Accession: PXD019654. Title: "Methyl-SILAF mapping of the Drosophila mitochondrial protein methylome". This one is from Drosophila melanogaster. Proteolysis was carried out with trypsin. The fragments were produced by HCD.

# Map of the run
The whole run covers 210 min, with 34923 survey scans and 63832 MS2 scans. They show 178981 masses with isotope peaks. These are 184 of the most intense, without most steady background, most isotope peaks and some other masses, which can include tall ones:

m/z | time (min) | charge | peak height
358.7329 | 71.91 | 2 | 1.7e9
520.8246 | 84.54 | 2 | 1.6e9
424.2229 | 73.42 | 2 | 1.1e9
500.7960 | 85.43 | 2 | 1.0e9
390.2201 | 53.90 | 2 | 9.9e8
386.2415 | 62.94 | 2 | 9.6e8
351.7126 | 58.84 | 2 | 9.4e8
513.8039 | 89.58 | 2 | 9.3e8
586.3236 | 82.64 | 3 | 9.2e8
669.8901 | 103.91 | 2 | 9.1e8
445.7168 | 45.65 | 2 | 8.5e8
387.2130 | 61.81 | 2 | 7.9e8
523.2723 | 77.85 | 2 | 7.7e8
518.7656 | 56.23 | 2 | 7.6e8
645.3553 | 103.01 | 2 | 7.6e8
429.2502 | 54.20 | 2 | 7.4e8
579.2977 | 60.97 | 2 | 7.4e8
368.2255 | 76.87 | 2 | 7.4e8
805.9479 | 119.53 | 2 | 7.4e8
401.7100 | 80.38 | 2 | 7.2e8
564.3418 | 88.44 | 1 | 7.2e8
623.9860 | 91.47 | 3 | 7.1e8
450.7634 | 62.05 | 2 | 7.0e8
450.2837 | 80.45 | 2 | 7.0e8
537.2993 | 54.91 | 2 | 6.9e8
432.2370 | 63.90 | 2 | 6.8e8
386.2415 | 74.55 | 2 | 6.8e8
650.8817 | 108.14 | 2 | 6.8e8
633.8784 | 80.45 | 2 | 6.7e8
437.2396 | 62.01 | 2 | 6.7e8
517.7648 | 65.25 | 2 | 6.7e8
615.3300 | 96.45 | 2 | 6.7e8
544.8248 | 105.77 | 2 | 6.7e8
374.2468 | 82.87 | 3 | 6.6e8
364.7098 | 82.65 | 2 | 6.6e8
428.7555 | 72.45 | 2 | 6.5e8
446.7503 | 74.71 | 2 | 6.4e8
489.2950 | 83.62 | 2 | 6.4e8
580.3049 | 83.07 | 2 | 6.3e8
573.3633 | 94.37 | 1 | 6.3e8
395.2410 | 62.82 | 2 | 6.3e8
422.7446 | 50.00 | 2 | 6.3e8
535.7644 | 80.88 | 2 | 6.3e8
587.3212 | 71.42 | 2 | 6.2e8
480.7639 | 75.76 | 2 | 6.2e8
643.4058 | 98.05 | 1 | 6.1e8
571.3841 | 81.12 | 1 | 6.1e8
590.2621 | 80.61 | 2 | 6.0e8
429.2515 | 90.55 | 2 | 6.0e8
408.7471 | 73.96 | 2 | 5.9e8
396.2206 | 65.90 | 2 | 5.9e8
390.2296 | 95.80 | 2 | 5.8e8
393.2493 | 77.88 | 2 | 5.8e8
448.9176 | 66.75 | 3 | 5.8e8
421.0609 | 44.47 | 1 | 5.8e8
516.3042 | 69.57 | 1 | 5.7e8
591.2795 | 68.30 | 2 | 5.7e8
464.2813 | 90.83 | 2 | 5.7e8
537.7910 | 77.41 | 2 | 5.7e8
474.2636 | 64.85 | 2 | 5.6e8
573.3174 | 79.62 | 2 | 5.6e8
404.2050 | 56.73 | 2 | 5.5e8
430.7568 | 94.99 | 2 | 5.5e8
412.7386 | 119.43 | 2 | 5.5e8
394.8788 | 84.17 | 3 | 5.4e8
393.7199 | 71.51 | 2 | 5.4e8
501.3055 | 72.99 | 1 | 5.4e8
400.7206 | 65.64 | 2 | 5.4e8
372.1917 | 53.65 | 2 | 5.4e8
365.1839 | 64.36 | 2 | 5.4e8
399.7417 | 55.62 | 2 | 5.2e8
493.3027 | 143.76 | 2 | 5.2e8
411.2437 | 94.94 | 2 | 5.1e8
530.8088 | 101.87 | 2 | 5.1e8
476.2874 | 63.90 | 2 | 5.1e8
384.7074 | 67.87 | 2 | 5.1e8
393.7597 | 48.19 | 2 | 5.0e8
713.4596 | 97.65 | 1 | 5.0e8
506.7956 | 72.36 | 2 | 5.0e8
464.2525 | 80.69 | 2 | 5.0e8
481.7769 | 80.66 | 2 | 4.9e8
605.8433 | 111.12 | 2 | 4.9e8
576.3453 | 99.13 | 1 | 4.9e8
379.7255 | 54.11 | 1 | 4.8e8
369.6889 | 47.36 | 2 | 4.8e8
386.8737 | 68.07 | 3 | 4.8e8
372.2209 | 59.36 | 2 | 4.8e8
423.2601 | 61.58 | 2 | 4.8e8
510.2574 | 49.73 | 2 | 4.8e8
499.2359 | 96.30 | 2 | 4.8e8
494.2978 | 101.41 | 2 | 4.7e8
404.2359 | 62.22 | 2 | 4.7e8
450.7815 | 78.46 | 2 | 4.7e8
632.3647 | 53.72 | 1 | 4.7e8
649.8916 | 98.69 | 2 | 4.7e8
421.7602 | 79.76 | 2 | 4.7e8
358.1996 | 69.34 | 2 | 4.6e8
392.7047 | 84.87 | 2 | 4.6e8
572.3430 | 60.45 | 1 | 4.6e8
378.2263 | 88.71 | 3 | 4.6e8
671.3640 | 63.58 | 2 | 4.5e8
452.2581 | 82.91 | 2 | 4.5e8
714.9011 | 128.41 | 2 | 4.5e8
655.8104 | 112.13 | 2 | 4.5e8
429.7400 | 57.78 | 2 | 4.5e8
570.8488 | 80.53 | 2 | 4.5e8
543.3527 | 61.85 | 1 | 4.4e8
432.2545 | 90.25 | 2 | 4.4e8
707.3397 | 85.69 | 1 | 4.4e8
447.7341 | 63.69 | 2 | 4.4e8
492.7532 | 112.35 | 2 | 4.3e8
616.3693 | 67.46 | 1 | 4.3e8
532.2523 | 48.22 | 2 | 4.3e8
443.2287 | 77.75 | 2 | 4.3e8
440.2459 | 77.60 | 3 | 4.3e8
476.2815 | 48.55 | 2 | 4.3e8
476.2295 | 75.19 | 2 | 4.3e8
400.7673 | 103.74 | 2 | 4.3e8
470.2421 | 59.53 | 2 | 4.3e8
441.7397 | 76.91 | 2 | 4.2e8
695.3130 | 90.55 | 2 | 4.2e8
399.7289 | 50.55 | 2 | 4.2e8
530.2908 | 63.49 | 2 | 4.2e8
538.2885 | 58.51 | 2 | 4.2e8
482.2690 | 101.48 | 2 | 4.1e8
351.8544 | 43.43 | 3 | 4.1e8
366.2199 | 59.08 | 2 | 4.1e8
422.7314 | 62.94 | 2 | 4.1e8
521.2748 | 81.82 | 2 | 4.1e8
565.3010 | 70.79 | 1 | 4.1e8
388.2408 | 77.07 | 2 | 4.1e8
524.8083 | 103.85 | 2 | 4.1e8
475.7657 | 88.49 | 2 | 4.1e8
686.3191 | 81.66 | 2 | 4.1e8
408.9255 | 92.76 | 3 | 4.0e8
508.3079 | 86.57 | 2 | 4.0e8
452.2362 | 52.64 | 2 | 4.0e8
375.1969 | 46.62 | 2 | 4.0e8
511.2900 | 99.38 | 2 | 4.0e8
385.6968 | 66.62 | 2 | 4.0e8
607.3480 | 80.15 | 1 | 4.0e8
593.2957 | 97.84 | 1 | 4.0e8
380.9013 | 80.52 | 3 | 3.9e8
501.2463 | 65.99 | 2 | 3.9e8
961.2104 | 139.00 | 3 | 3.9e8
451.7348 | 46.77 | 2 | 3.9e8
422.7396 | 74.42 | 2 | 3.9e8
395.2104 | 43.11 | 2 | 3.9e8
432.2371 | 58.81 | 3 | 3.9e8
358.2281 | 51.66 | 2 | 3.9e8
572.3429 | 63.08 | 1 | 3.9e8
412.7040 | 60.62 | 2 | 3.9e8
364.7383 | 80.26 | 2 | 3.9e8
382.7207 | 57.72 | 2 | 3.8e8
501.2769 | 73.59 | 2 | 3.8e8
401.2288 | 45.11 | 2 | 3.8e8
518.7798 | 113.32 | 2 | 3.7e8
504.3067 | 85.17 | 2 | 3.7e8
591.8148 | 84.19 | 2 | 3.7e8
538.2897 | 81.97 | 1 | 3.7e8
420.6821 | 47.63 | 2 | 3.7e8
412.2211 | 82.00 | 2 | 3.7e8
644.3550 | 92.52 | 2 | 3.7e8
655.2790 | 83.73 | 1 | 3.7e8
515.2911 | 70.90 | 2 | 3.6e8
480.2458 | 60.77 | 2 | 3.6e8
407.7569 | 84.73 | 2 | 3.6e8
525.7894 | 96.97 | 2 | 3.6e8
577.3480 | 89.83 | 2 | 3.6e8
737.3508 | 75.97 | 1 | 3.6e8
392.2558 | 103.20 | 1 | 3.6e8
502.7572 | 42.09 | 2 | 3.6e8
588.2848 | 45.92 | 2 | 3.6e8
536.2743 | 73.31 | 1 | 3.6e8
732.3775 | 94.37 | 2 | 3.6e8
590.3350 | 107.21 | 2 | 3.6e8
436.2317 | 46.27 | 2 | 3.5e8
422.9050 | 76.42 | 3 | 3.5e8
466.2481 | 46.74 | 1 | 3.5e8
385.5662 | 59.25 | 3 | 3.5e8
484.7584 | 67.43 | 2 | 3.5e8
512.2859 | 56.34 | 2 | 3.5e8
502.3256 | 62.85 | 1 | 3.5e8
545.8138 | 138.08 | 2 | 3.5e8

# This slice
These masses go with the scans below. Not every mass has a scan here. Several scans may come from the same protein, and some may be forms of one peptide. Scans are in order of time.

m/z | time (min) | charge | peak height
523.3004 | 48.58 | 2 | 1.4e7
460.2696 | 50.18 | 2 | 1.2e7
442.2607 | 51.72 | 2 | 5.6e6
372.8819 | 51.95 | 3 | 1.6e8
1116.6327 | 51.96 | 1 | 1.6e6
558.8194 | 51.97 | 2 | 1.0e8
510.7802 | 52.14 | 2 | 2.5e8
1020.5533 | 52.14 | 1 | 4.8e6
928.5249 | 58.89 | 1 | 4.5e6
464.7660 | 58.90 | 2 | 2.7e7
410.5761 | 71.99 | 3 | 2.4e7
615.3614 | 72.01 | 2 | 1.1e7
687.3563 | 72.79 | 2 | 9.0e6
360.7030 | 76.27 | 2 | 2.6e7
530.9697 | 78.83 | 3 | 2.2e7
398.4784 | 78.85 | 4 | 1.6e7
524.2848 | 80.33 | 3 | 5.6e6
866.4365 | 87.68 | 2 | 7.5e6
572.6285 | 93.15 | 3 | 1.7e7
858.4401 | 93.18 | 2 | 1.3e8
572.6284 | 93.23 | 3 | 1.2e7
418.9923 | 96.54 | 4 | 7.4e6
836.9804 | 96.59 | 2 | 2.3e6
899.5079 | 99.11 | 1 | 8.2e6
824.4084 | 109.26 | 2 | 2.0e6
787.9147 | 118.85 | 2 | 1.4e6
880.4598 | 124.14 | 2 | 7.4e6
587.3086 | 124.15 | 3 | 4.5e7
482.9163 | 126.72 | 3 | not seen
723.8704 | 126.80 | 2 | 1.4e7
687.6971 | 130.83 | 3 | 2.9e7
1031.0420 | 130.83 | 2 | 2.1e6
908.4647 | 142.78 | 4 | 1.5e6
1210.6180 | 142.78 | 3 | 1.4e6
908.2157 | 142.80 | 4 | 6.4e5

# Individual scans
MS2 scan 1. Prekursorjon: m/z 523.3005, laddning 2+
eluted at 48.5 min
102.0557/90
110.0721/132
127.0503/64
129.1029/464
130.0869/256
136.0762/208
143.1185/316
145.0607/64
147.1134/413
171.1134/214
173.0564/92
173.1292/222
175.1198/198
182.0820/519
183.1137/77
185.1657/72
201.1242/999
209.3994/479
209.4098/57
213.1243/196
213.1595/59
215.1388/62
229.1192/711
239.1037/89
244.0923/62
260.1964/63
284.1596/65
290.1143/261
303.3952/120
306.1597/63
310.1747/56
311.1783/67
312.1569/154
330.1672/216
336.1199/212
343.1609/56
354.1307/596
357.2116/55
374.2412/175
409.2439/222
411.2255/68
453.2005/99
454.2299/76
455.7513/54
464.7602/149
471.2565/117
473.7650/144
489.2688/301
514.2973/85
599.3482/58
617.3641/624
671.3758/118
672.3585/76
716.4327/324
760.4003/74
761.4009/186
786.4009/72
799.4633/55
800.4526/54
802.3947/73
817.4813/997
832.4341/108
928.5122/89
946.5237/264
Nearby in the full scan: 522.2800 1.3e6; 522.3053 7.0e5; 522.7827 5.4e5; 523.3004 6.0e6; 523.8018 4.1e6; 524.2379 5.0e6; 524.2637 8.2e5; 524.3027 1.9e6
Matches:
1) VETVKDNLK (0.99)
Protein: Heat shock protein 60A (Hsp60A, O02649)
Fragment matches: immonium E (102.06), y1-H2O (129.10), y1-NH3 (130.09), y1 (147.11), a2 (201.12), b2 (229.12), y2 (260.20), b3-H2O (312.16), b3 (330.17), int. DNL (343.16), y3-NH3 (357.21), y3 (374.24), y7²⁺ (409.24), b4-H2O (411.23), y8-H2O²⁺ (464.76), y4-H2O (471.26), y8²⁺ (473.77), y4 (489.27), precursor-H2O²⁺ (514.30), y5-H2O (599.35), y5 (617.36), b6 (672.36), y6 (716.43), b7 (786.40), y7-H2O (799.46), y7-NH3 (800.45), y7 (817.48), y8-H2O (928.51), y8 (946.52)

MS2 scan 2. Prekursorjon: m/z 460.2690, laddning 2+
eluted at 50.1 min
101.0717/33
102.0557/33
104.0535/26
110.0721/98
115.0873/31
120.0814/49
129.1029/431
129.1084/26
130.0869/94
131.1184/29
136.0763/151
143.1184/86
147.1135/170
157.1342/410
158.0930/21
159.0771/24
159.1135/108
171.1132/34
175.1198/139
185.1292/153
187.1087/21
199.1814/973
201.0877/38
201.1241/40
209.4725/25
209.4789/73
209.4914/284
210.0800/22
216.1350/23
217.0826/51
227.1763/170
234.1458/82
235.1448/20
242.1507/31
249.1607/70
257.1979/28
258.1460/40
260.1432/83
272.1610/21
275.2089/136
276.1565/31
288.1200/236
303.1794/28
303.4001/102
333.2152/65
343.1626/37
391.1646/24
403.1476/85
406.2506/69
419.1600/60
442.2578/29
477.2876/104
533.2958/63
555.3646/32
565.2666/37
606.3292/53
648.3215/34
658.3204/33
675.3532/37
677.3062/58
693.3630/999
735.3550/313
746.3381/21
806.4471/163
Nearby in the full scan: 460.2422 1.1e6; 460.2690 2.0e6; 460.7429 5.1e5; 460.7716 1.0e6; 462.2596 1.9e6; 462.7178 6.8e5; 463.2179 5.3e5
Matches:
1) LISEAMKK (0.99)
Protein: Heat shock protein 60A (Hsp60A, O02649)
Fragment matches: immonium E (102.06), immonium M (104.05), y1-H2O (129.10), y1-NH3 (130.09), y1 (147.11), a2 (199.18), int. EA (201.09), int. IS (201.12), int. SE (217.08), b2 (227.18), y2-H2O (257.20), int. MK (260.14), y2 (275.21), int. SEA (288.12), y3 (406.25), int. SEAM (419.16), y4 (477.29), y5 (606.33), y6-H2O (675.35), y6 (693.36), y7 (806.45)

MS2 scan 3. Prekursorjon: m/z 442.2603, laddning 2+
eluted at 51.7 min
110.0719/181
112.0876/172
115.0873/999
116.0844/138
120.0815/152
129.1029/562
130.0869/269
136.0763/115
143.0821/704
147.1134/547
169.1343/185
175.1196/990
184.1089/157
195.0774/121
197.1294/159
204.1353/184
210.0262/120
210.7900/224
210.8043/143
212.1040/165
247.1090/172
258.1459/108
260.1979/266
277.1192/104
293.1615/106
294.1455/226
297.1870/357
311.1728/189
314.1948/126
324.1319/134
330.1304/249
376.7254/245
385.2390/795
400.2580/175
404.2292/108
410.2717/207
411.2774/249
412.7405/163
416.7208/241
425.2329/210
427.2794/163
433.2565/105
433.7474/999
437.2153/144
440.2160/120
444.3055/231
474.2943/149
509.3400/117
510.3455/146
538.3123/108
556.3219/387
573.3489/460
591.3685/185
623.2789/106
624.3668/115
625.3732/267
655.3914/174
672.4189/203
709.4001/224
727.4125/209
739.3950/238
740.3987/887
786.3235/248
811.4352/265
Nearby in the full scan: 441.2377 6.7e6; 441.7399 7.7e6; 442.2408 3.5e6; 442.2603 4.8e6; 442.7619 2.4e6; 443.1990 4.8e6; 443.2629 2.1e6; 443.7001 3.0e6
Matches:
1) NPVEIRR (0.98)
Protein: Heat shock protein 60A (Hsp60A, O02649) (or a close relative)
Fragment matches: immonium R-NH3 (112.09), y1 (175.12), a2 (184.11), b2-NH3 (195.08), b2 (212.10), b3-H2O (293.16), b3-NH3 (294.15), b3 (311.17), y2-NH3 (314.19), y6-NH3²⁺ (376.73), y6²⁺ (385.24), y3-NH3 (427.28), precursor-H2O²⁺ (433.26), precursor-NH3²⁺ (433.75), b4 (440.22), y3 (444.31), y4-NH3 (556.32), y4 (573.35), y5-NH3 (655.39), y5 (672.42), b6 (709.40)

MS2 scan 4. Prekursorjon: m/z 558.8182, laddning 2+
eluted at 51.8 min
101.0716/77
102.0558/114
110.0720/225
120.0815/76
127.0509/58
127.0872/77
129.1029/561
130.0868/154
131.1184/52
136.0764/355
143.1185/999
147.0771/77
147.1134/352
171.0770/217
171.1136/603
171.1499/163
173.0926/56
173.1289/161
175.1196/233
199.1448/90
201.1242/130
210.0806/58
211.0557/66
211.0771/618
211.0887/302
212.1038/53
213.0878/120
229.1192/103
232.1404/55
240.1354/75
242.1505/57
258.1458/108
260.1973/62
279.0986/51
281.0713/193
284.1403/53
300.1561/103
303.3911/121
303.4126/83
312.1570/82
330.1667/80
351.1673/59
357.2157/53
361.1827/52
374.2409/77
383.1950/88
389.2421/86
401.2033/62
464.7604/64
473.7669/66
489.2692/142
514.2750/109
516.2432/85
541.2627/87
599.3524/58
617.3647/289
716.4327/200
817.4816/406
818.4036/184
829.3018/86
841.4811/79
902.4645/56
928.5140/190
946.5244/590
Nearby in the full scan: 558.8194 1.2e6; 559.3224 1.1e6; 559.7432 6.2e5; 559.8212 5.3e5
Compared with scan 1, this peptide measures about 71.04 Da heavier. Recurring here: scan 1's y2, y3, y4, y5, y6, y7, y8 and y8²⁺. Moved by the same mass: scan 1's b2 to 300.16 (b3 here), b3 to 401.20 (b4 here).
Matches:
1) AVETVKDNLK (0.99)
Protein: Heat shock protein 60A (Hsp60A, O02649)
Fragment matches: immonium E (102.06), y1-H2O (129.10), y1-NH3 (130.09), a2 (143.12), y1 (147.11), b2 (171.11), int. TV-CO (173.13), int. TV (201.12), int. VE (229.12), y2 (260.20), b3 (300.16), int. VET-H2O (312.16), int. VET (330.17), y3-NH3 (357.22), y3 (374.24), b4-H2O (383.20), b4 (401.20), y8-H2O²⁺ (464.76), y8²⁺ (473.77), y4 (489.27), y5-H2O (599.35), y5 (617.36), y6 (716.43), y7 (817.48), y8-H2O (928.51), y8 (946.52)

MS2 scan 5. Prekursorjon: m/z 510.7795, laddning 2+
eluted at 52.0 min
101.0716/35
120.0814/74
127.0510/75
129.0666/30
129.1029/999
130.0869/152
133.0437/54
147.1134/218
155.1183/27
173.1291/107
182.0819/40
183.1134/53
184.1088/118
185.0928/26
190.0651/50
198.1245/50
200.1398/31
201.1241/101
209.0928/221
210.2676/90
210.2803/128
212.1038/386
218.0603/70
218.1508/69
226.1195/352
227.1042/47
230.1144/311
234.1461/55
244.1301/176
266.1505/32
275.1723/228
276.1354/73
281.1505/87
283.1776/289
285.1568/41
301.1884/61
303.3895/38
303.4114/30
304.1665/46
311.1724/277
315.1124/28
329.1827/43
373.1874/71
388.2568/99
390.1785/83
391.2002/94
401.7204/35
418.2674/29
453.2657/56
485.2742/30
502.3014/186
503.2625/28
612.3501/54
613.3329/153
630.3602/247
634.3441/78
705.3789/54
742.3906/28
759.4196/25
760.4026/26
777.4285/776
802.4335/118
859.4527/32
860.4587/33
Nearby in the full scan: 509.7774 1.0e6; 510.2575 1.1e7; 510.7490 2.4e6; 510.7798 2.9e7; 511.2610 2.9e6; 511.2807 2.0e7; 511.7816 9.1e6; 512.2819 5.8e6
Matches:
1) DKFQNIGAK (0.99)
Protein: Heat shock protein 60A (Hsp60A, O02649) (or a close relative)
Fragment matches: immonium Q (101.07), immonium F (120.08), int. GA (129.07), y1-H2O (129.10), y1-NH3 (130.09), y1 (147.11), y2-H2O (200.14), y2-NH3 (201.12), y2 (218.15), b2-H2O (226.12), b2-NH3 (227.10), b2 (244.13), y3 (275.17), int. FQ (276.14), int. NIG (285.16), b3-H2O (373.19), y4 (388.26), int. FQN (390.18), b3 (391.20), y8²⁺ (453.27), y5-NH3 (485.27), y5 (502.30), int. FQNI (503.26), y6-NH3 (613.33), y6 (630.36), y7-NH3 (760.40), y7 (777.43)
Apparently also in the isolation window: C[Carbamidomethyl]GPASEALSK [z=2] - b2 (218.06), y2 (234.15), b3 (315.11), y4 (418.27), y6 (634.34), y7 (705.38), y8 (802.43), y9 (859.45)

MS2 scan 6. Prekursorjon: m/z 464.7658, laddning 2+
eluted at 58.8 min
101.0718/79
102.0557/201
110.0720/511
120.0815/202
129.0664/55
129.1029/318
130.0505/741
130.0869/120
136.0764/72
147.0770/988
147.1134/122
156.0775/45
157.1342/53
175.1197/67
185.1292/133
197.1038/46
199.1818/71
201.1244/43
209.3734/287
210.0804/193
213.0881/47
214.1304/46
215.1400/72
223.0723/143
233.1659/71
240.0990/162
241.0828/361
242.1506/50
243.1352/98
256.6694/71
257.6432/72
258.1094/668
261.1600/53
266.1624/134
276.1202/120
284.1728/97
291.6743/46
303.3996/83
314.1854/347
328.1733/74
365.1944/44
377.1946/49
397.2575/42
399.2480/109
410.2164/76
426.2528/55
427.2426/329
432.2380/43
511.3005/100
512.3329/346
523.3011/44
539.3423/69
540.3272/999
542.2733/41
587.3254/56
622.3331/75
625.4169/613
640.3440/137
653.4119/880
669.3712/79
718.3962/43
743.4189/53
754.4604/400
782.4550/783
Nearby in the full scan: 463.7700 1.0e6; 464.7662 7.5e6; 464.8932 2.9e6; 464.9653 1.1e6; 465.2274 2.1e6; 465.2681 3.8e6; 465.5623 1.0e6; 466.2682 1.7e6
Matches:
1) GRNVIIEQ (0.99)
Protein: Heat shock protein 60A (Hsp60A, O02649) (or a close relative)
Fragment matches: immonium Q (101.07), immonium E (102.06), y1-H2O (129.07), y1-NH3 (130.05), y1 (147.08), b2-NH3 (197.10), b2 (214.13), int. IE-CO (215.14), int. IE (243.14), y2-H2O (258.11), y2 (276.12), b3 (328.17), a4 (399.25), b4-NH3 (410.22), b4 (427.24), a5 (512.33), b5-NH3 (523.30), b5 (540.33), a6 (625.42), b6 (653.41), a7 (754.46), b7 (782.46)

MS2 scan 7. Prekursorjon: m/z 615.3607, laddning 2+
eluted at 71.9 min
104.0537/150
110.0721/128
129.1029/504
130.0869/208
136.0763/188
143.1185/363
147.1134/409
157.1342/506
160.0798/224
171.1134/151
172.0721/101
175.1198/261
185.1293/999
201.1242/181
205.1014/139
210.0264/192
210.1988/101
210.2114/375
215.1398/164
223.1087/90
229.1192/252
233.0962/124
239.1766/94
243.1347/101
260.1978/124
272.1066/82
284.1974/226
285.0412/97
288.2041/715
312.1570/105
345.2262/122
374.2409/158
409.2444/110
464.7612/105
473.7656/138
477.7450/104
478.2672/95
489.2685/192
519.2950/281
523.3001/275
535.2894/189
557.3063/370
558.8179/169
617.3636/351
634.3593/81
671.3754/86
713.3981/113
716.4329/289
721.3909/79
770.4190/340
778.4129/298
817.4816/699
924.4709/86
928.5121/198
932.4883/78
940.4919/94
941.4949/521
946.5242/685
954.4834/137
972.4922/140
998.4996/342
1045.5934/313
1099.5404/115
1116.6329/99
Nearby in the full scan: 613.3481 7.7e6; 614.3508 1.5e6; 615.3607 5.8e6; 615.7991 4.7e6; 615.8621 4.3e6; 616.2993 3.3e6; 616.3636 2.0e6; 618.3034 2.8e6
Against scan 4, the neutral mass is about 113.08 Da heavier. The peaks in common include scan 4's y2, y3, y4, y5, y6, y7, y8 and y8²⁺. Shifted by that mass: scan 4's b2 to 284.20 (b3 here).
Matches:
1) LAVETVKDNLK (0.99)
Protein: Heat shock protein 60A (Hsp60A, O02649)
Fragment matches: y1-H2O (129.10), y1-NH3 (130.09), int. AV-CO (143.12), y1 (147.11), a2 (157.13), int. AV (171.11), b2 (185.13), int. TV (201.12), int. VE (229.12), y2 (260.20), b3 (284.20), y3 (374.24), y7²⁺ (409.24), y8-H2O²⁺ (464.76), y8²⁺ (473.77), y4 (489.27), y9²⁺ (523.30), y10²⁺ (558.82), y5 (617.36), y6 (716.43), y7 (817.48), y8-H2O (928.51), y8 (946.52), y9 (1045.59), y10 (1116.63)

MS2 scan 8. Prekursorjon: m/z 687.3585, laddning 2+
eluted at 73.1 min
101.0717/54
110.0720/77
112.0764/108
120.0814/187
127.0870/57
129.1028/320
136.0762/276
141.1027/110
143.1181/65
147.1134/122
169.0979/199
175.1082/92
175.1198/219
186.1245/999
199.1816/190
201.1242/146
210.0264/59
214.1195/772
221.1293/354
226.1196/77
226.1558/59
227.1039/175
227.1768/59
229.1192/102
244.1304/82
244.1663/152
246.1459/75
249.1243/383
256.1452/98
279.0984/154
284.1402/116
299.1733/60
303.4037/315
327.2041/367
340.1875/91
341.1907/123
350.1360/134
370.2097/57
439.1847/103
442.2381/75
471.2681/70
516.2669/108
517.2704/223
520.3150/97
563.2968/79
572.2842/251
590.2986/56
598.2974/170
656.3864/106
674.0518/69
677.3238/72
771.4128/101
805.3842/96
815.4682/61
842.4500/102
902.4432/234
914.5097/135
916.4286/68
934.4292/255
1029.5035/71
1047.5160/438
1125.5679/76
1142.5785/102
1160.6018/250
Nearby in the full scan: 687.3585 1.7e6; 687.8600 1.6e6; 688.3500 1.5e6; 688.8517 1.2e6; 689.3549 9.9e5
Matches:
1) NVIIEQSW[Oxidation]GSPK (0.75)
Protein: Heat shock protein 60A (Hsp60A, O02649) (or a close relative), if the peptide is right
Fragment matches: immonium Q (101.07), y1-H2O (129.10), y1 (147.11), a2 (186.12), b2 (214.12), y2-H2O (226.16), y2 (244.17), b3 (327.20), y4-H2O (370.21), y5-H2O (572.28), y5 (590.30), y6 (677.32), y7 (805.38), y8 (934.43), y9-H2O (1029.50), y9 (1047.52), y10-H2O (1142.58), y10 (1160.60)

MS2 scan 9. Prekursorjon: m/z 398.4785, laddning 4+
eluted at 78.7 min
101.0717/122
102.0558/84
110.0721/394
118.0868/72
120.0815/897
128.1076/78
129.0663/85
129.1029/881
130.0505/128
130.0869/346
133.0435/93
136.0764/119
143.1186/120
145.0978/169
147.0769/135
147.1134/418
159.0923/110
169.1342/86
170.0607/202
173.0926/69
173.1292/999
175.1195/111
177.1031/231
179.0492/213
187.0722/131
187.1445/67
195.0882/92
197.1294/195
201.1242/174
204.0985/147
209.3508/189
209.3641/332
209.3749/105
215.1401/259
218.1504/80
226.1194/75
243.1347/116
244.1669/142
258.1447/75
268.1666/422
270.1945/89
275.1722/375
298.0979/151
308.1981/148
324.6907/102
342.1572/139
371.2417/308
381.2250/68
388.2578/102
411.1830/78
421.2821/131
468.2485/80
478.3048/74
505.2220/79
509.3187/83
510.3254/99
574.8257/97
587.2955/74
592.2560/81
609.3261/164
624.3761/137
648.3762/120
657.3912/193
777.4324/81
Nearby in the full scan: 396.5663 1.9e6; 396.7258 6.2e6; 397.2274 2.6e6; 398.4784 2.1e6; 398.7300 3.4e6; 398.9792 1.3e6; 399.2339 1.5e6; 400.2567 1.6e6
Relative to scan 5, this peptide measures about 570.34 Da heavier. Recurring here: scan 5's y1, y2, y3, y4 and y7.
Matches:
1) SIELKDKFQNIGAK (0.99)
Protein: Heat shock protein 60A (Hsp60A, O02649)
Fragment matches: immonium Q (101.07), immonium E (102.06), immonium F (120.08), y1-H2O (129.10), y1-NH3 (130.09), y1 (147.11), a2 (173.13), b2 (201.12), y2 (218.15), y3-NH3 (258.14), y3 (275.17), y4 (388.26), y10²⁺ (574.83), y7 (777.43)

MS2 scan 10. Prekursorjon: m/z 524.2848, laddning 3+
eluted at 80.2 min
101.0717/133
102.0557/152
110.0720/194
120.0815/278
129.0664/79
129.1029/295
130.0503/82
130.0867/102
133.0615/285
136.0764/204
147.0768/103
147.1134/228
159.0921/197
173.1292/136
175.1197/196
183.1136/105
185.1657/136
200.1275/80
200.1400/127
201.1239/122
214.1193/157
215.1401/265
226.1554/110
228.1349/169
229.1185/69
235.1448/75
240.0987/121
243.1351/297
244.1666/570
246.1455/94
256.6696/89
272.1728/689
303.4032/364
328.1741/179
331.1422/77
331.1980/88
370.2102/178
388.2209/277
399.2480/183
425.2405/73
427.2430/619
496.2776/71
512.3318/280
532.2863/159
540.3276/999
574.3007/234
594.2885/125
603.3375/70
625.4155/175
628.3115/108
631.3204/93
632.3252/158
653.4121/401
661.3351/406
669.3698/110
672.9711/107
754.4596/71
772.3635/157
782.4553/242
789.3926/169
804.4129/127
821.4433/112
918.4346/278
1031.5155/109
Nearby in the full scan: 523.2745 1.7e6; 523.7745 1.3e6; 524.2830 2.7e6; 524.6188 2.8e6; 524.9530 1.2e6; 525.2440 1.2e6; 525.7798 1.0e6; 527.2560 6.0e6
Against scan 6, this peptide measures about 642.32 Da heavier. Shared peaks include scan 6's b3, b4, b5, b6 and b7. Shifted by that mass: that scan's y1 to 789.39 (y7 here), y2 to 918.43 (y8 here).
Matches:
1) GRNVIIEQSWGSPK (0.99)
Protein: Heat shock protein 60A (Hsp60A, O02649) (or a close relative)
Fragment matches: immonium Q (101.07), immonium E (102.06), y1-H2O (129.10), y1-NH3 (130.09), y1 (147.11), immonium W (159.09), int. NV (214.12), int. IE-CO (215.14), y2-H2O (226.16), int. IE (243.14), y2 (244.17), b3 (328.17), int. SWG (331.14), y3 (331.20), y4-H2O (370.21), y4 (388.22), a4 (399.25), b4 (427.24), a5 (512.33), b5 (540.33), y5 (574.30), a6 (625.42), b6 (653.41), y6 (661.34), a7 (754.46), y7-NH3 (772.36), b7 (782.46), y7 (789.39), y8 (918.43), y9 (1031.52)

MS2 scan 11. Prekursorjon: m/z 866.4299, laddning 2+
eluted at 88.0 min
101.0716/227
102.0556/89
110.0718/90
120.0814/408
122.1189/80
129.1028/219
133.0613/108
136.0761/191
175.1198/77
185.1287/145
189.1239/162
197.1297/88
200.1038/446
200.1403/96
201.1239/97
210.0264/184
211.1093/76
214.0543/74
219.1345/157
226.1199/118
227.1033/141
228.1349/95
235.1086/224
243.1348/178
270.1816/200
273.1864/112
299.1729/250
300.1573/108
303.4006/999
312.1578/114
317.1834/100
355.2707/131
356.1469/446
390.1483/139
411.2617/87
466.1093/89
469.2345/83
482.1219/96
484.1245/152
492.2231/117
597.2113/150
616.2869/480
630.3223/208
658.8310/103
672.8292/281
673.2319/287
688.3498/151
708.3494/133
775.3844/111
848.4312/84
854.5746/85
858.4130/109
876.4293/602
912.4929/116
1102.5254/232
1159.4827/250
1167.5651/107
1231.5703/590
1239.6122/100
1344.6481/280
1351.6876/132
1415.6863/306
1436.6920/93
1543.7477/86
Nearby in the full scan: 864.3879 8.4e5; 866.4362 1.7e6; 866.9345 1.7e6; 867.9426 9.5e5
Matches:
1) TM[Oxidation]SRPVSTPEEIAQVA (0.90)
Protein: Heat shock protein 60A (Hsp60A, O02649)
Fragment matches: immonium Q (101.07), immonium E (102.06), y2 (189.12), y3-H2O (299.17), y3-NH3 (300.16), y3 (317.18), int. PEE (356.15), int. PEEI (469.23), b4 (492.22), b11²⁺ (616.29), b12²⁺ (672.83), b6 (688.35), b13²⁺ (708.35), b7 (775.38), a8 (848.43), b8-H2O (858.41), b8 (876.43), b10 (1102.53), b11-CH4SO (1167.57), b11 (1231.57), b12 (1344.65), b13-CH4SO (1351.69), b13 (1415.69), b14 (1543.75)

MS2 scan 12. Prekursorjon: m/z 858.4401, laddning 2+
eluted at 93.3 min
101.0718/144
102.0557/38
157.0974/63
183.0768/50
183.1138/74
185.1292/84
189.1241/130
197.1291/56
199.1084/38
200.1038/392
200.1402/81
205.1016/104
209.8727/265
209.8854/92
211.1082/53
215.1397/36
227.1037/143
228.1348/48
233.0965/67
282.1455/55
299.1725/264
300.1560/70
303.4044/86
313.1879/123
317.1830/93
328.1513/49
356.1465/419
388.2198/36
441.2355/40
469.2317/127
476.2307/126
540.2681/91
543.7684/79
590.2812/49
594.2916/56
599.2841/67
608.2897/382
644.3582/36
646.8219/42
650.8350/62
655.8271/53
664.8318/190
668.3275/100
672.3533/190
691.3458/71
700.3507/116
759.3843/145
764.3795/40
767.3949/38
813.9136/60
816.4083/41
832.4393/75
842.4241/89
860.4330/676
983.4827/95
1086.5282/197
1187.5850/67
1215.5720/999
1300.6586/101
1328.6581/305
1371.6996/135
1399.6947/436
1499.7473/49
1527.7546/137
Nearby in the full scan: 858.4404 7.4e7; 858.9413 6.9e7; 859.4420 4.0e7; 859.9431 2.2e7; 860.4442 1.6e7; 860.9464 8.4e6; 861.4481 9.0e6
Compared with scan 11, the neutral mass is about 15.98 Da lighter. Recurring here: that scan's y2 and y3. Shifted by that mass, divided by the ion's charge: scan 11's b8 to 860.43, b10 to 1086.53, b11 to 1215.57, b11²⁺ to 608.29, b12 to 1328.66.
Matches:
1) TMSRPVSTPEEIAQVA (0.99)
Protein: Heat shock protein 60A (Hsp60A, O02649)
Fragment matches: immonium Q (101.07), immonium E (102.06), int. IA (185.13), y2 (189.12), int. PV (197.13), int. TP (199.11), int. AQ (200.10), int. QV-CO (200.14), a2 (205.10), int. PE (227.10), int. QV (228.13), b2 (233.10), y3-H2O (299.17), y3-NH3 (300.16), int. IAQ (313.19), y3 (317.18), int. TPE (328.15), int. PEE (356.15), y4 (388.22), int. PEEI (469.23), b4 (476.23), int. PEEIA (540.27), b10²⁺ (543.77), b11-H2O²⁺ (599.28), b11²⁺ (608.29), a6 (644.36), b12-H2O²⁺ (655.83), b12²⁺ (664.83), int. PEEIAQ (668.33), b6 (672.35), b13-H2O²⁺ (691.35), b13²⁺ (700.35), b7 (759.38), b14²⁺ (764.38), b15²⁺ (813.91), a8 (832.44), b8-H2O (842.42), b8 (860.43), b10 (1086.53), a11 (1187.59), b11 (1215.57), a12 (1300.66), b12 (1328.66), a13 (1371.70), b13 (1399.69), b14 (1527.75)

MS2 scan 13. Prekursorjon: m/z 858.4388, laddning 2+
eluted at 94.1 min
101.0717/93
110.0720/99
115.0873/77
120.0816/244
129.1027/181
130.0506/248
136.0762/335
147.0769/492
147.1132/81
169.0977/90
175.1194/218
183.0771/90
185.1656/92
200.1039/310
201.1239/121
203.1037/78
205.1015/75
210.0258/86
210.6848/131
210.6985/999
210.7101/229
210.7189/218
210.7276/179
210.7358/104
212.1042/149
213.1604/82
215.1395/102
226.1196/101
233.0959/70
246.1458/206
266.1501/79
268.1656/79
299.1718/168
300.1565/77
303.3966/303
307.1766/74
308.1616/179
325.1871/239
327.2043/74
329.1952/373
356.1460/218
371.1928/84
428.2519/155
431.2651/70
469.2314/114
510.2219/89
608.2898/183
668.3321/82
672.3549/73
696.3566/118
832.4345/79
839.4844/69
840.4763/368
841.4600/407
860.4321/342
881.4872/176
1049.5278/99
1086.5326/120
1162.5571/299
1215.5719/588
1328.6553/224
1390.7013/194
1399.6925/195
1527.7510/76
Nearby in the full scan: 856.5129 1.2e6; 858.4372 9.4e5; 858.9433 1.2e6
The same precursor as scan 12. Recurring here: that scan's b6, b8, b10, b11, b11²⁺, b12, b13 and b14.
Matches:
1) TMSRPVSTPEEIAQVA (0.99)
Protein: Heat shock protein 60A (Hsp60A, O02649)
Fragment matches: immonium Q (101.07), a2 (205.10), b2 (233.10), y3-H2O (299.17), y3-NH3 (300.16), y4-NH3 (371.19), b11²⁺ (608.29), b6 (672.35), a8 (832.43), b8 (860.43), b10 (1086.53), b11 (1215.57), b12 (1328.66), b13 (1399.69), b14 (1527.75)

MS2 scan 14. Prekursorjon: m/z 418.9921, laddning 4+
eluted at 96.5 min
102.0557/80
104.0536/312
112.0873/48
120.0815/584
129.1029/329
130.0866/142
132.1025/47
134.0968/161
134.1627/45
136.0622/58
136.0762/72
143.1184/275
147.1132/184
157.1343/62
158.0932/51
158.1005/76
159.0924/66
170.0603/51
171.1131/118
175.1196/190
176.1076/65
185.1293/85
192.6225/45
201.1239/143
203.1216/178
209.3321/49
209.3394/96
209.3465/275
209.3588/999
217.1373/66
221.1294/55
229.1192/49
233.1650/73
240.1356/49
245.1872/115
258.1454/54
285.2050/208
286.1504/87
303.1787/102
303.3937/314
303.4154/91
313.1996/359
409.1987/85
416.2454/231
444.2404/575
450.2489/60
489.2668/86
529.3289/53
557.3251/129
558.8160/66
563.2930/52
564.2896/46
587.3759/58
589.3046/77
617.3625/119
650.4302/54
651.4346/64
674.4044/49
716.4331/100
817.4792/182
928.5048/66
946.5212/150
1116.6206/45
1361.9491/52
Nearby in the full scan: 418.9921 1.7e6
Against scan 7, the neutral mass is about 443.23 Da heavier. Shared peaks include that scan's y1, y4, y5, y6, y7, y8, y10 and y10²⁺.
Matches:
1) RGVMLAVETVKDNLK (0.99)
Protein: Heat shock protein 60A (Hsp60A, O02649)
Fragment matches: immonium E (102.06), immonium M (104.05), immonium R-NH3 (112.09), y1-H2O (129.10), y1-NH3 (130.09), y1 (147.11), a3 (285.21), b3 (313.20), a4 (416.25), b4 (444.24), y4 (489.27), a5 (529.33), b5 (557.33), y10²⁺ (558.82), y5 (617.36), y6 (716.43), y7 (817.48), y8-H2O (928.50), y8 (946.52), y10 (1116.62)

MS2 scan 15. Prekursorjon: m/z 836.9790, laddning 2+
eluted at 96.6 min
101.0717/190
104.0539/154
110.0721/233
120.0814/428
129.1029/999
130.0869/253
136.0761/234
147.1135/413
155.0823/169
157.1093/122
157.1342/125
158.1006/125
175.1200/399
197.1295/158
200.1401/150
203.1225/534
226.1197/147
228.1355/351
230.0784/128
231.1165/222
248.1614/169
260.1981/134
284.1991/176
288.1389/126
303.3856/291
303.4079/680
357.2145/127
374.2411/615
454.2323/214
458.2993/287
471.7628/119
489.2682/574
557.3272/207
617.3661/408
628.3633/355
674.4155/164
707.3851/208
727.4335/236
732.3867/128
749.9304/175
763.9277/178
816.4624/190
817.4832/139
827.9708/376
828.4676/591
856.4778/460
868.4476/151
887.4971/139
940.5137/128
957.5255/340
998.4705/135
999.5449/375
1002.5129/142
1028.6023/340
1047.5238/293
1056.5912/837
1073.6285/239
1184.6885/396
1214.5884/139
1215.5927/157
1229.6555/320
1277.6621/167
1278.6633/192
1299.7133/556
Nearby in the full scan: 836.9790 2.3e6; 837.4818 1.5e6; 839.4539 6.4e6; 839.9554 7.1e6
The same neutral mass as scan 14, in a different charge state and at about the same time. The peaks in common include that scan's b5, y1, y4, y5 and y7.
Matches:
1) RGVMLAVETVKDNLK (0.99)
Protein: Heat shock protein 60A (Hsp60A, O02649)
Fragment matches: immonium M (104.05), y1-H2O (129.10), y1-NH3 (130.09), y1 (147.11), int. NL-CO (200.14), int. VM-CO (203.12), int. NL (228.14), int. DN (230.08), int. VM (231.12), y2 (260.20), int. LAV (284.20), int. GVM (288.14), y3-NH3 (357.21), y3 (374.24), y4 (489.27), b5 (557.33), y5 (617.37), b6 (628.36), b13²⁺ (707.39), b7 (727.43), y14-H2O²⁺ (749.93), b14²⁺ (763.93), y7 (817.48), precursor-H2O²⁺ (827.97), precursor-NH3²⁺ (828.47), b8 (856.48), b9 (957.53), a10 (1028.60), b10 (1056.59), b11 (1184.69), b12 (1299.71)

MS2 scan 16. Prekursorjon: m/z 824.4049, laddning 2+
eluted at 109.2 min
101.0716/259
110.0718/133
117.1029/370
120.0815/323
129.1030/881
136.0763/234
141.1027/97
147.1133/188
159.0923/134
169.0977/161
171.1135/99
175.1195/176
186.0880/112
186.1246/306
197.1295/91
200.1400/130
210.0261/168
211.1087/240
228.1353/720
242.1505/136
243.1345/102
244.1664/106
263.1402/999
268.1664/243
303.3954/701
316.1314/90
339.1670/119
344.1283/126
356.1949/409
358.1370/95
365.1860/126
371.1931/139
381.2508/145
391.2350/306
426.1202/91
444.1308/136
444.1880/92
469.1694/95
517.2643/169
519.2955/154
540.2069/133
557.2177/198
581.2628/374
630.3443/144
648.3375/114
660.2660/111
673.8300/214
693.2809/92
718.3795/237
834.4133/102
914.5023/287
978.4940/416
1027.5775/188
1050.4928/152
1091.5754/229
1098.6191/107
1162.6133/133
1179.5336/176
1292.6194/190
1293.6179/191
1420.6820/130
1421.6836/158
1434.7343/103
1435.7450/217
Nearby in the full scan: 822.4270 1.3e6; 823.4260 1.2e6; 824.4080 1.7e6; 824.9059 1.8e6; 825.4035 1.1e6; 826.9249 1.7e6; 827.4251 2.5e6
Matches:
1) ANGDQAIGNLISEAM[Oxidation]K (0.90)
Protein: Heat shock protein 60A (Hsp60A, O02649)
Fragment matches: immonium Q (101.07), y1-H2O (129.10), y1 (147.11), b2 (186.09), b4 (358.14), y3 (365.19), b5-NH3 (469.17), y5-CH4SO (517.26), b6-NH3 (540.21), y5 (581.26), y6-CH4SO (630.34), y9-CH4SO (914.50), y9 (978.49), y10-CH4SO (1027.58), y10 (1091.58), y11-CH4SO (1098.62), y11 (1162.61)

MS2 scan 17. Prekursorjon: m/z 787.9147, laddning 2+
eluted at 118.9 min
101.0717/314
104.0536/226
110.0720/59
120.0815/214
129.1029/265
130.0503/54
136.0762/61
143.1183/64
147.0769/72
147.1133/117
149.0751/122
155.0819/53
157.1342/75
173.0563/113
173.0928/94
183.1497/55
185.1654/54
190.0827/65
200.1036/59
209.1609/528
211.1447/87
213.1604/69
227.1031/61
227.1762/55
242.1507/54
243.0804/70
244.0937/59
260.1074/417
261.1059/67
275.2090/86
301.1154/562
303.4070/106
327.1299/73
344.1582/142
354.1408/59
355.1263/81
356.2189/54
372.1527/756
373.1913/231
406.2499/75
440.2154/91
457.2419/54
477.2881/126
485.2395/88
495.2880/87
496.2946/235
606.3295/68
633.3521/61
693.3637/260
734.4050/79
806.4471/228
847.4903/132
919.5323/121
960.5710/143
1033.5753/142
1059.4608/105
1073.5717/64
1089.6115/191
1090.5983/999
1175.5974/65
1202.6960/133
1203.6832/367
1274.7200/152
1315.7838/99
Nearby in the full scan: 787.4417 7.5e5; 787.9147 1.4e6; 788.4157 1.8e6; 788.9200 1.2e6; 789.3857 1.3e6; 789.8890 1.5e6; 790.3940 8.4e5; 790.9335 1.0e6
Relative to scan 2, the neutral mass is about 655.29 Da heavier. Recurring here: scan 2's y1, y2, y3, y4, y5, y6 and y7.
Matches:
1) GDQAIGNLISEAMKK (0.99)
Protein: Heat shock protein 60A (Hsp60A, O02649)
Fragment matches: immonium Q (101.07), immonium M (104.05), y1-H2O (129.10), y1 (147.11), b2 (173.06), int. QA (200.10), int. LI (227.18), int. AIG (242.15), int. DQ (244.09), y2 (275.21), b3 (301.12), a4 (344.16), b4-H2O (354.14), b4-NH3 (355.13), b4 (372.15), y3 (406.25), a5 (457.24), y4 (477.29), b5 (485.24), y5 (606.33), y6 (693.36), y7 (806.45), y8 (919.53), y9 (1033.58), y10-NH3 (1073.57), y10 (1090.60), y11 (1203.68), y12 (1274.72)

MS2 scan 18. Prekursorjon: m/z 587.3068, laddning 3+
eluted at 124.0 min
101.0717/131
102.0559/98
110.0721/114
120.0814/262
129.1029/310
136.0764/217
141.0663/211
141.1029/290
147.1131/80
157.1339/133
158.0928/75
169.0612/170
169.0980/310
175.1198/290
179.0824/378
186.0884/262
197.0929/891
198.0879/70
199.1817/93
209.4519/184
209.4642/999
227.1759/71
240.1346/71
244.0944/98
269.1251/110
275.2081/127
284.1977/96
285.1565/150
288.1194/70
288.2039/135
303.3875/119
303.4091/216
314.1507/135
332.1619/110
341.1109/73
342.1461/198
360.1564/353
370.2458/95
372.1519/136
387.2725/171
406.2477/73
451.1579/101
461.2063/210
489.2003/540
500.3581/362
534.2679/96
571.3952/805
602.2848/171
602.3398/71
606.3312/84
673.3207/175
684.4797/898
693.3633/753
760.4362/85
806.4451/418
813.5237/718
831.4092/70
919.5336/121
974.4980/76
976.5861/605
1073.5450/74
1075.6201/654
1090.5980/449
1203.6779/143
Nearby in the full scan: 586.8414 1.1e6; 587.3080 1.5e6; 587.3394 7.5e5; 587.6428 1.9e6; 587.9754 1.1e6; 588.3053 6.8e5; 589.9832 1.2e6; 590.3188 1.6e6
Compared with scan 17, this peptide measures about 185.08 Da heavier. Shared peaks include that scan's y2, y3, y5, y6, y7, y8, y10 and y11.
Matches:
1) ANGDQAIGNLISEAMKK (0.99)
Protein: Heat shock protein 60A (Hsp60A, O02649)
Fragment matches: immonium Q (101.07), immonium E (102.06), y1-H2O (129.10), y1 (147.11), a2 (158.09), b2-NH3 (169.06), b2 (186.09), y2 (275.21), b4-NH3 (341.11), y3 (406.25), y11²⁺ (602.34), y5 (606.33), y6 (693.36), y7 (806.45), y8 (919.53), y10 (1090.60), y11 (1203.68)

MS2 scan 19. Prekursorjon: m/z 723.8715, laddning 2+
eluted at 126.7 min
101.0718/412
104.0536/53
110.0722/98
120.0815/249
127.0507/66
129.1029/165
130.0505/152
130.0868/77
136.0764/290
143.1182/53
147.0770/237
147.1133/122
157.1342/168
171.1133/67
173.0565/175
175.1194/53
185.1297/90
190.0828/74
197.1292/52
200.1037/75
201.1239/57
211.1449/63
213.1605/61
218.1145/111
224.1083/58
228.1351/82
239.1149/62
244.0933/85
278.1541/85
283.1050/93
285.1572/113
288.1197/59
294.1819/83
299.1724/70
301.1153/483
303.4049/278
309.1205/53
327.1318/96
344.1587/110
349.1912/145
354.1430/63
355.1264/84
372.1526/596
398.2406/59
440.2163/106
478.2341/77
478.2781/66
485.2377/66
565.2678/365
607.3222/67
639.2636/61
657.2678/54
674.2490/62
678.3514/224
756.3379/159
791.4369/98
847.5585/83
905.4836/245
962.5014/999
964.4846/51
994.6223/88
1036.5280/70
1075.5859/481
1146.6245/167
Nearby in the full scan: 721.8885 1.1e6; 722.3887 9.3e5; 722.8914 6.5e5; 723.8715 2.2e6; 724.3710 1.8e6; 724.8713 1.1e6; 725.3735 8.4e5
Compared with scan 17, the neutral mass is about 128.09 Da lighter. Shared peaks include that scan's b2, b3, b4, b5 and y1. Moved by the same mass: that scan's y5 to 478.23 (y4 here), y6 to 565.27 (y5 here), y7 to 678.35 (y6 here), y8 to 791.44 (y7 here), y9 to 905.48 (y8 here).
Matches:
1) GDQAIGNLISEAMK (0.99)
Protein: Heat shock protein 60A (Hsp60A, O02649)
Fragment matches: immonium Q (101.07), immonium M (104.05), y1-H2O (129.10), y1-NH3 (130.09), int. IG-CO (143.12), y1 (147.11), int. AI-CO (157.13), int. IG (171.11), b2 (173.06), int. AI (185.13), int. QA (200.10), int. IS (201.12), int. NL (228.14), int. DQ (244.09), y2 (278.15), b3-H2O (283.11), int. IGN (285.16), int. SEA (288.12), b3 (301.12), a4 (344.16), y3 (349.19), b4-H2O (354.14), b4-NH3 (355.13), b4 (372.15), int. IGNL (398.24), y4 (478.23), b5 (485.24), y5 (565.27), y6 (678.35), y7 (791.44), y8 (905.48), y9 (962.50), y10 (1075.59), y11 (1146.62)

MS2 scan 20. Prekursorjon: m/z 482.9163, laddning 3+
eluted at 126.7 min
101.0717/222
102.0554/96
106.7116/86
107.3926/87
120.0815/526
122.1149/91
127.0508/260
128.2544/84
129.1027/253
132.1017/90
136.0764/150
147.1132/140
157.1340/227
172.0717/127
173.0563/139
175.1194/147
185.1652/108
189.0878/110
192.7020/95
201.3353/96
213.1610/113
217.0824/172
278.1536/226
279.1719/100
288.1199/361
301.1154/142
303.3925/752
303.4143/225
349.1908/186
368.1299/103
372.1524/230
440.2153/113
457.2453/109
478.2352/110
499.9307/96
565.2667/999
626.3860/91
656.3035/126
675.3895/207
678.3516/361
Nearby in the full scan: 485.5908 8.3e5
Same neutral mass as scan 19, in a different charge state and at about the same time. Shared peaks include scan 19's b3, b4, y1, y2, y3, y4, y5 and y6.
Matches:
1) GDQAIGNLISEAMK (0.99)
Protein: Heat shock protein 60A (Hsp60A, O02649)
Fragment matches: immonium Q (101.07), immonium E (102.06), y1-H2O (129.10), y1 (147.11), b2 (173.06), y2 (278.15), int. SEA (288.12), b3 (301.12), y3 (349.19), b4 (372.15), y4 (478.24), y5 (565.27), b7 (656.30), y6 (678.35)

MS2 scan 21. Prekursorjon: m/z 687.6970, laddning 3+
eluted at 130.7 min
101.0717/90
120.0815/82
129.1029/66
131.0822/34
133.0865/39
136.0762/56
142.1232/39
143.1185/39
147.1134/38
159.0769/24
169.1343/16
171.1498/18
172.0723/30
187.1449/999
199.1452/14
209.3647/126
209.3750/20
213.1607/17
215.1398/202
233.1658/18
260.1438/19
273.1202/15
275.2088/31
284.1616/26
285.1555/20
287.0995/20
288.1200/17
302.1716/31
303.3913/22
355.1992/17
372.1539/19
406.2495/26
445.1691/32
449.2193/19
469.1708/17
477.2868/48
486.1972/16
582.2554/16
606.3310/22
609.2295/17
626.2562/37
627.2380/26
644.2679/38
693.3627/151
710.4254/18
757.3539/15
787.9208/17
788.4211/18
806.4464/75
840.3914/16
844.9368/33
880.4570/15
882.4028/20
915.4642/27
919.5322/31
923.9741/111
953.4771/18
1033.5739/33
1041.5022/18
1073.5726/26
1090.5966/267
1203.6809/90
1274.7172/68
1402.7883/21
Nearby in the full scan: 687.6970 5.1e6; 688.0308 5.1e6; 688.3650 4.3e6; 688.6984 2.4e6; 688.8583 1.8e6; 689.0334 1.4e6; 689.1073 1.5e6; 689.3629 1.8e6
Relative to scan 18, this peptide measures about 301.17 Da heavier. Shared peaks include scan 18's y2, y3, y5, y6, y7, y8, y10 and y11.
Matches:
1) TISANGDQAIGNLISEAMKK (0.99)
Protein: Heat shock protein 60A (Hsp60A, O02649)
Fragment matches: immonium Q (101.07), y1-H2O (129.10), int. SA-CO (131.08), y1 (147.11), int. SA (159.08), int. NG (172.07), a2 (187.14), b2 (215.14), int. MK (260.14), int. SAN (273.12), y2 (275.21), b3-H2O (284.16), int. IGN (285.16), int. NGD (287.10), int. SEA (288.12), b3 (302.17), b4-H2O (355.20), int. GDQA (372.15), y3 (406.25), y4 (477.29), y5 (606.33), y6 (693.36), y15²⁺ (787.92), y15²⁺ M+1 (788.42), y7 (806.45), b9-H2O (840.39), y16²⁺ (844.94), y17²⁺ (880.46), y18-NH3²⁺ (915.46), y8 (919.53), y18²⁺ (923.97), b10-H2O (953.48), y9 (1033.57), y10-NH3 (1073.57), y10 (1090.60), y11 (1203.68), y12 (1274.72), y13 (1402.79)

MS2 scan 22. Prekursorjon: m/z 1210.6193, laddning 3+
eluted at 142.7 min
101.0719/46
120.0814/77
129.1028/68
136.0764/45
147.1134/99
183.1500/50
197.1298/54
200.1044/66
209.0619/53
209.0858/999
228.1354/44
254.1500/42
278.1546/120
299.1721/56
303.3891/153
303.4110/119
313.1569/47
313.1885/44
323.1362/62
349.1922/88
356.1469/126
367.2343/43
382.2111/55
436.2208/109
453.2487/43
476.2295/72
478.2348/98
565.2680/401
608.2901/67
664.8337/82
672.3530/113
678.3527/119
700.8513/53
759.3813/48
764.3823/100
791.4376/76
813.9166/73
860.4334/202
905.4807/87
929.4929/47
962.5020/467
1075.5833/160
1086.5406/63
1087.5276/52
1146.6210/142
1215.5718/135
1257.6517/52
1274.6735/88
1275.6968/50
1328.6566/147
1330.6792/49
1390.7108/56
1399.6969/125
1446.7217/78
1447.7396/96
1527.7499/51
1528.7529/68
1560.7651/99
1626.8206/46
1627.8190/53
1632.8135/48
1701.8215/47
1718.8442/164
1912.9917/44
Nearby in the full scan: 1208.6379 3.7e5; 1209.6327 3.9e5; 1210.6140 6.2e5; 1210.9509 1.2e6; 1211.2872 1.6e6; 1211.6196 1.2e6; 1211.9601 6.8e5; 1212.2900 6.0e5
Relative to scan 12, the neutral mass is about 1913.97 Da heavier. Recurring here: that scan's b11, b11²⁺, b12, b12²⁺, b13, b14, b14²⁺ and b15²⁺.
Matches:
1) TMSRPVSTPEEIAQVATISANGDQAIGNLISEAMK (0.99)
Protein: Heat shock protein 60A (Hsp60A, O02649)
Fragment matches: immonium Q (101.07), y1-H2O (129.10), y1 (147.11), int. PV (197.13), int. AQ (200.10), int. QV (228.14), y2 (278.15), int. AQV (299.17), int. IAQ (313.19), y3 (349.19), int. PEE (356.15), y8²⁺ (453.25), b4 (476.23), y4 (478.23), y5 (565.27), b11²⁺ (608.29), b12²⁺ (664.83), b6 (672.35), y6 (678.35), b7 (759.38), b14²⁺ (764.38), y7 (791.44), b15²⁺ (813.92), b8 (860.43), y8 (905.48), y9 (962.50), y10 (1075.58), y11 (1146.62), b11 (1215.57), y12-NH3 (1257.65), y12 (1274.67), b12 (1328.66), b13 (1399.70), y14 (1446.72), b14 (1527.75), b14 M+1 (1528.75), y15 (1560.77), b15 (1626.82), b15 M+1 (1627.82), b32-NH3²⁺ (1632.81), y17-NH3 (1701.82), y17 (1718.84)

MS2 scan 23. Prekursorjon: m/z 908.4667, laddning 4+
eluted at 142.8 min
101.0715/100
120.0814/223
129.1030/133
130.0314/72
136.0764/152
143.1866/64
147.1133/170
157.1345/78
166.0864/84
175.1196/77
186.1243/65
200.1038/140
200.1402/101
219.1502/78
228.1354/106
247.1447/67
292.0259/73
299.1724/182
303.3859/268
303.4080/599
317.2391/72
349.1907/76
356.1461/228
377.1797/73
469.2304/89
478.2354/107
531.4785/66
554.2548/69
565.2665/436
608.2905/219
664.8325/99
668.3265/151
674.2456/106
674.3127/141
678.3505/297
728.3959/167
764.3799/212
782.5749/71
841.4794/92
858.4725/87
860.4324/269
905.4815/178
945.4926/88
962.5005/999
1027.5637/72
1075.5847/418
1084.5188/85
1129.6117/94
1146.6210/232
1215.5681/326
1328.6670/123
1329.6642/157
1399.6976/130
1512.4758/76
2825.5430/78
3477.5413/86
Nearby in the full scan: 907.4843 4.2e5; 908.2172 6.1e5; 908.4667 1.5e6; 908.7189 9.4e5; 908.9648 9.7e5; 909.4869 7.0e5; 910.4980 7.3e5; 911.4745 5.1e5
Matches:
1) TMSRPVSTPEEIAQVATISANGDQAIGNLISEAMK via the M+1 peak (0.80)
2) TMSRPVSTPEEIAQVATISAN[Deamidated]GDQAIGNLISEAMK (0.10)
Protein: Heat shock protein 60A (Hsp60A, O02649)
Fragment matches for the leading candidate: immonium Q (101.07), y1-H2O (129.10), y1 (147.11), int. AQ (200.10), int. QV-CO (200.14), int. QV (228.14), int. AQV (299.17), y3 (349.19), int. PEE (356.15), int. PEEI (469.23), y4 (478.24), y5 (565.27), b11²⁺ (608.29), b12²⁺ (664.83), int. PEEIAQ (668.33), y6 (678.35), b14²⁺ (764.38), b8 (860.43), y8 (905.48), y9 (962.50), y10 (1075.58), y11 (1146.62), b11 (1215.57), b12 (1328.67), b12 M+1 (1329.66), b13 (1399.70)

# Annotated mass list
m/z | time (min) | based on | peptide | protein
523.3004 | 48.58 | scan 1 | VETVKDNLK | Hsp60A
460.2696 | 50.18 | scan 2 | LISEAMKK | Hsp60A
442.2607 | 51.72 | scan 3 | NPVEIRR | Hsp60A (or a close relative)
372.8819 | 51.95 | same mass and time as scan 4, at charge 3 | AVETVKDNLK | Hsp60A
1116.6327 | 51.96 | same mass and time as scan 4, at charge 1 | AVETVKDNLK | Hsp60A
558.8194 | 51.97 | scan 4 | AVETVKDNLK | Hsp60A
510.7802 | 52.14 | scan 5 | DKFQNIGAK | Hsp60A (or a close relative)
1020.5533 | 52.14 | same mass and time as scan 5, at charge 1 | DKFQNIGAK | Hsp60A (or a close relative)
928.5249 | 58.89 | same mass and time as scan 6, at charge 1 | GRNVIIEQ | Hsp60A (or a close relative)
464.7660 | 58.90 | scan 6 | GRNVIIEQ | Hsp60A (or a close relative)
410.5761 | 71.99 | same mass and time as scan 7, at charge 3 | LAVETVKDNLK | Hsp60A
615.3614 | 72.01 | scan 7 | LAVETVKDNLK | Hsp60A
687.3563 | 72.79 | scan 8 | NVIIEQSW[Oxidation]GSPK (uncertain) | Hsp60A (or a close relative), if the peptide is right
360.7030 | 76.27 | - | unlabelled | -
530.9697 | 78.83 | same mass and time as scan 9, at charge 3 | SIELKDKFQNIGAK | Hsp60A
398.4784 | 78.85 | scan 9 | SIELKDKFQNIGAK | Hsp60A
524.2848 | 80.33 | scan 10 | GRNVIIEQSWGSPK | Hsp60A (or a close relative)
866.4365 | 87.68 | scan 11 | TM[Oxidation]SRPVSTPEEIAQVA | Hsp60A
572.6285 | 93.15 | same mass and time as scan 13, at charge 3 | TMSRPVSTPEEIAQVA | Hsp60A
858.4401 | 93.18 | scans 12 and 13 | TMSRPVSTPEEIAQVA | Hsp60A
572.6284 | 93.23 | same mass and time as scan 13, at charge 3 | TMSRPVSTPEEIAQVA | Hsp60A
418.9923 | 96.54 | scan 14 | RGVMLAVETVKDNLK | Hsp60A
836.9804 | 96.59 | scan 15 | RGVMLAVETVKDNLK | Hsp60A
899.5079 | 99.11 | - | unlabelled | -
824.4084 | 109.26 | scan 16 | ANGDQAIGNLISEAM[Oxidation]K | Hsp60A
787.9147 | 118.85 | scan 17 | GDQAIGNLISEAMKK | Hsp60A
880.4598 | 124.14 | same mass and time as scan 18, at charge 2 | ANGDQAIGNLISEAMKK | Hsp60A
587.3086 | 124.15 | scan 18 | ANGDQAIGNLISEAMKK | Hsp60A
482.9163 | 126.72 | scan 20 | GDQAIGNLISEAMK | Hsp60A
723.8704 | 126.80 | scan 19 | GDQAIGNLISEAMK | Hsp60A
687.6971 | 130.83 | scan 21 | TISANGDQAIGNLISEAMKK | Hsp60A
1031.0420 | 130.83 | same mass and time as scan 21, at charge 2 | TISANGDQAIGNLISEAMKK | Hsp60A
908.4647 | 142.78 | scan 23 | TMSRPVSTPEEIAQVATISANGDQAIGNLISEAMK via the M+1 peak (uncertain) | Hsp60A
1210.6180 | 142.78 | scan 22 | TMSRPVSTPEEIAQVATISANGDQAIGNLISEAMK | Hsp60A
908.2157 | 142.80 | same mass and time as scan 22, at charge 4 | TMSRPVSTPEEIAQVATISANGDQAIGNLISEAMK | Hsp60A

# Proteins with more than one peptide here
- Scans 1, 2, 3, 4, 5, 6, 7, 9, 10, 11, 12, 13, 14, 15, 16, 17, 18, 19, 20, 21, 22 and 23: 17 peptides of Heat shock protein 60A (Hsp60A, O02649). These scans cover residues 55-68, 79-92 and 132-188 of its 573 residues. 4 of the peptides could also come from a close relative. Scan 8 may belong here too.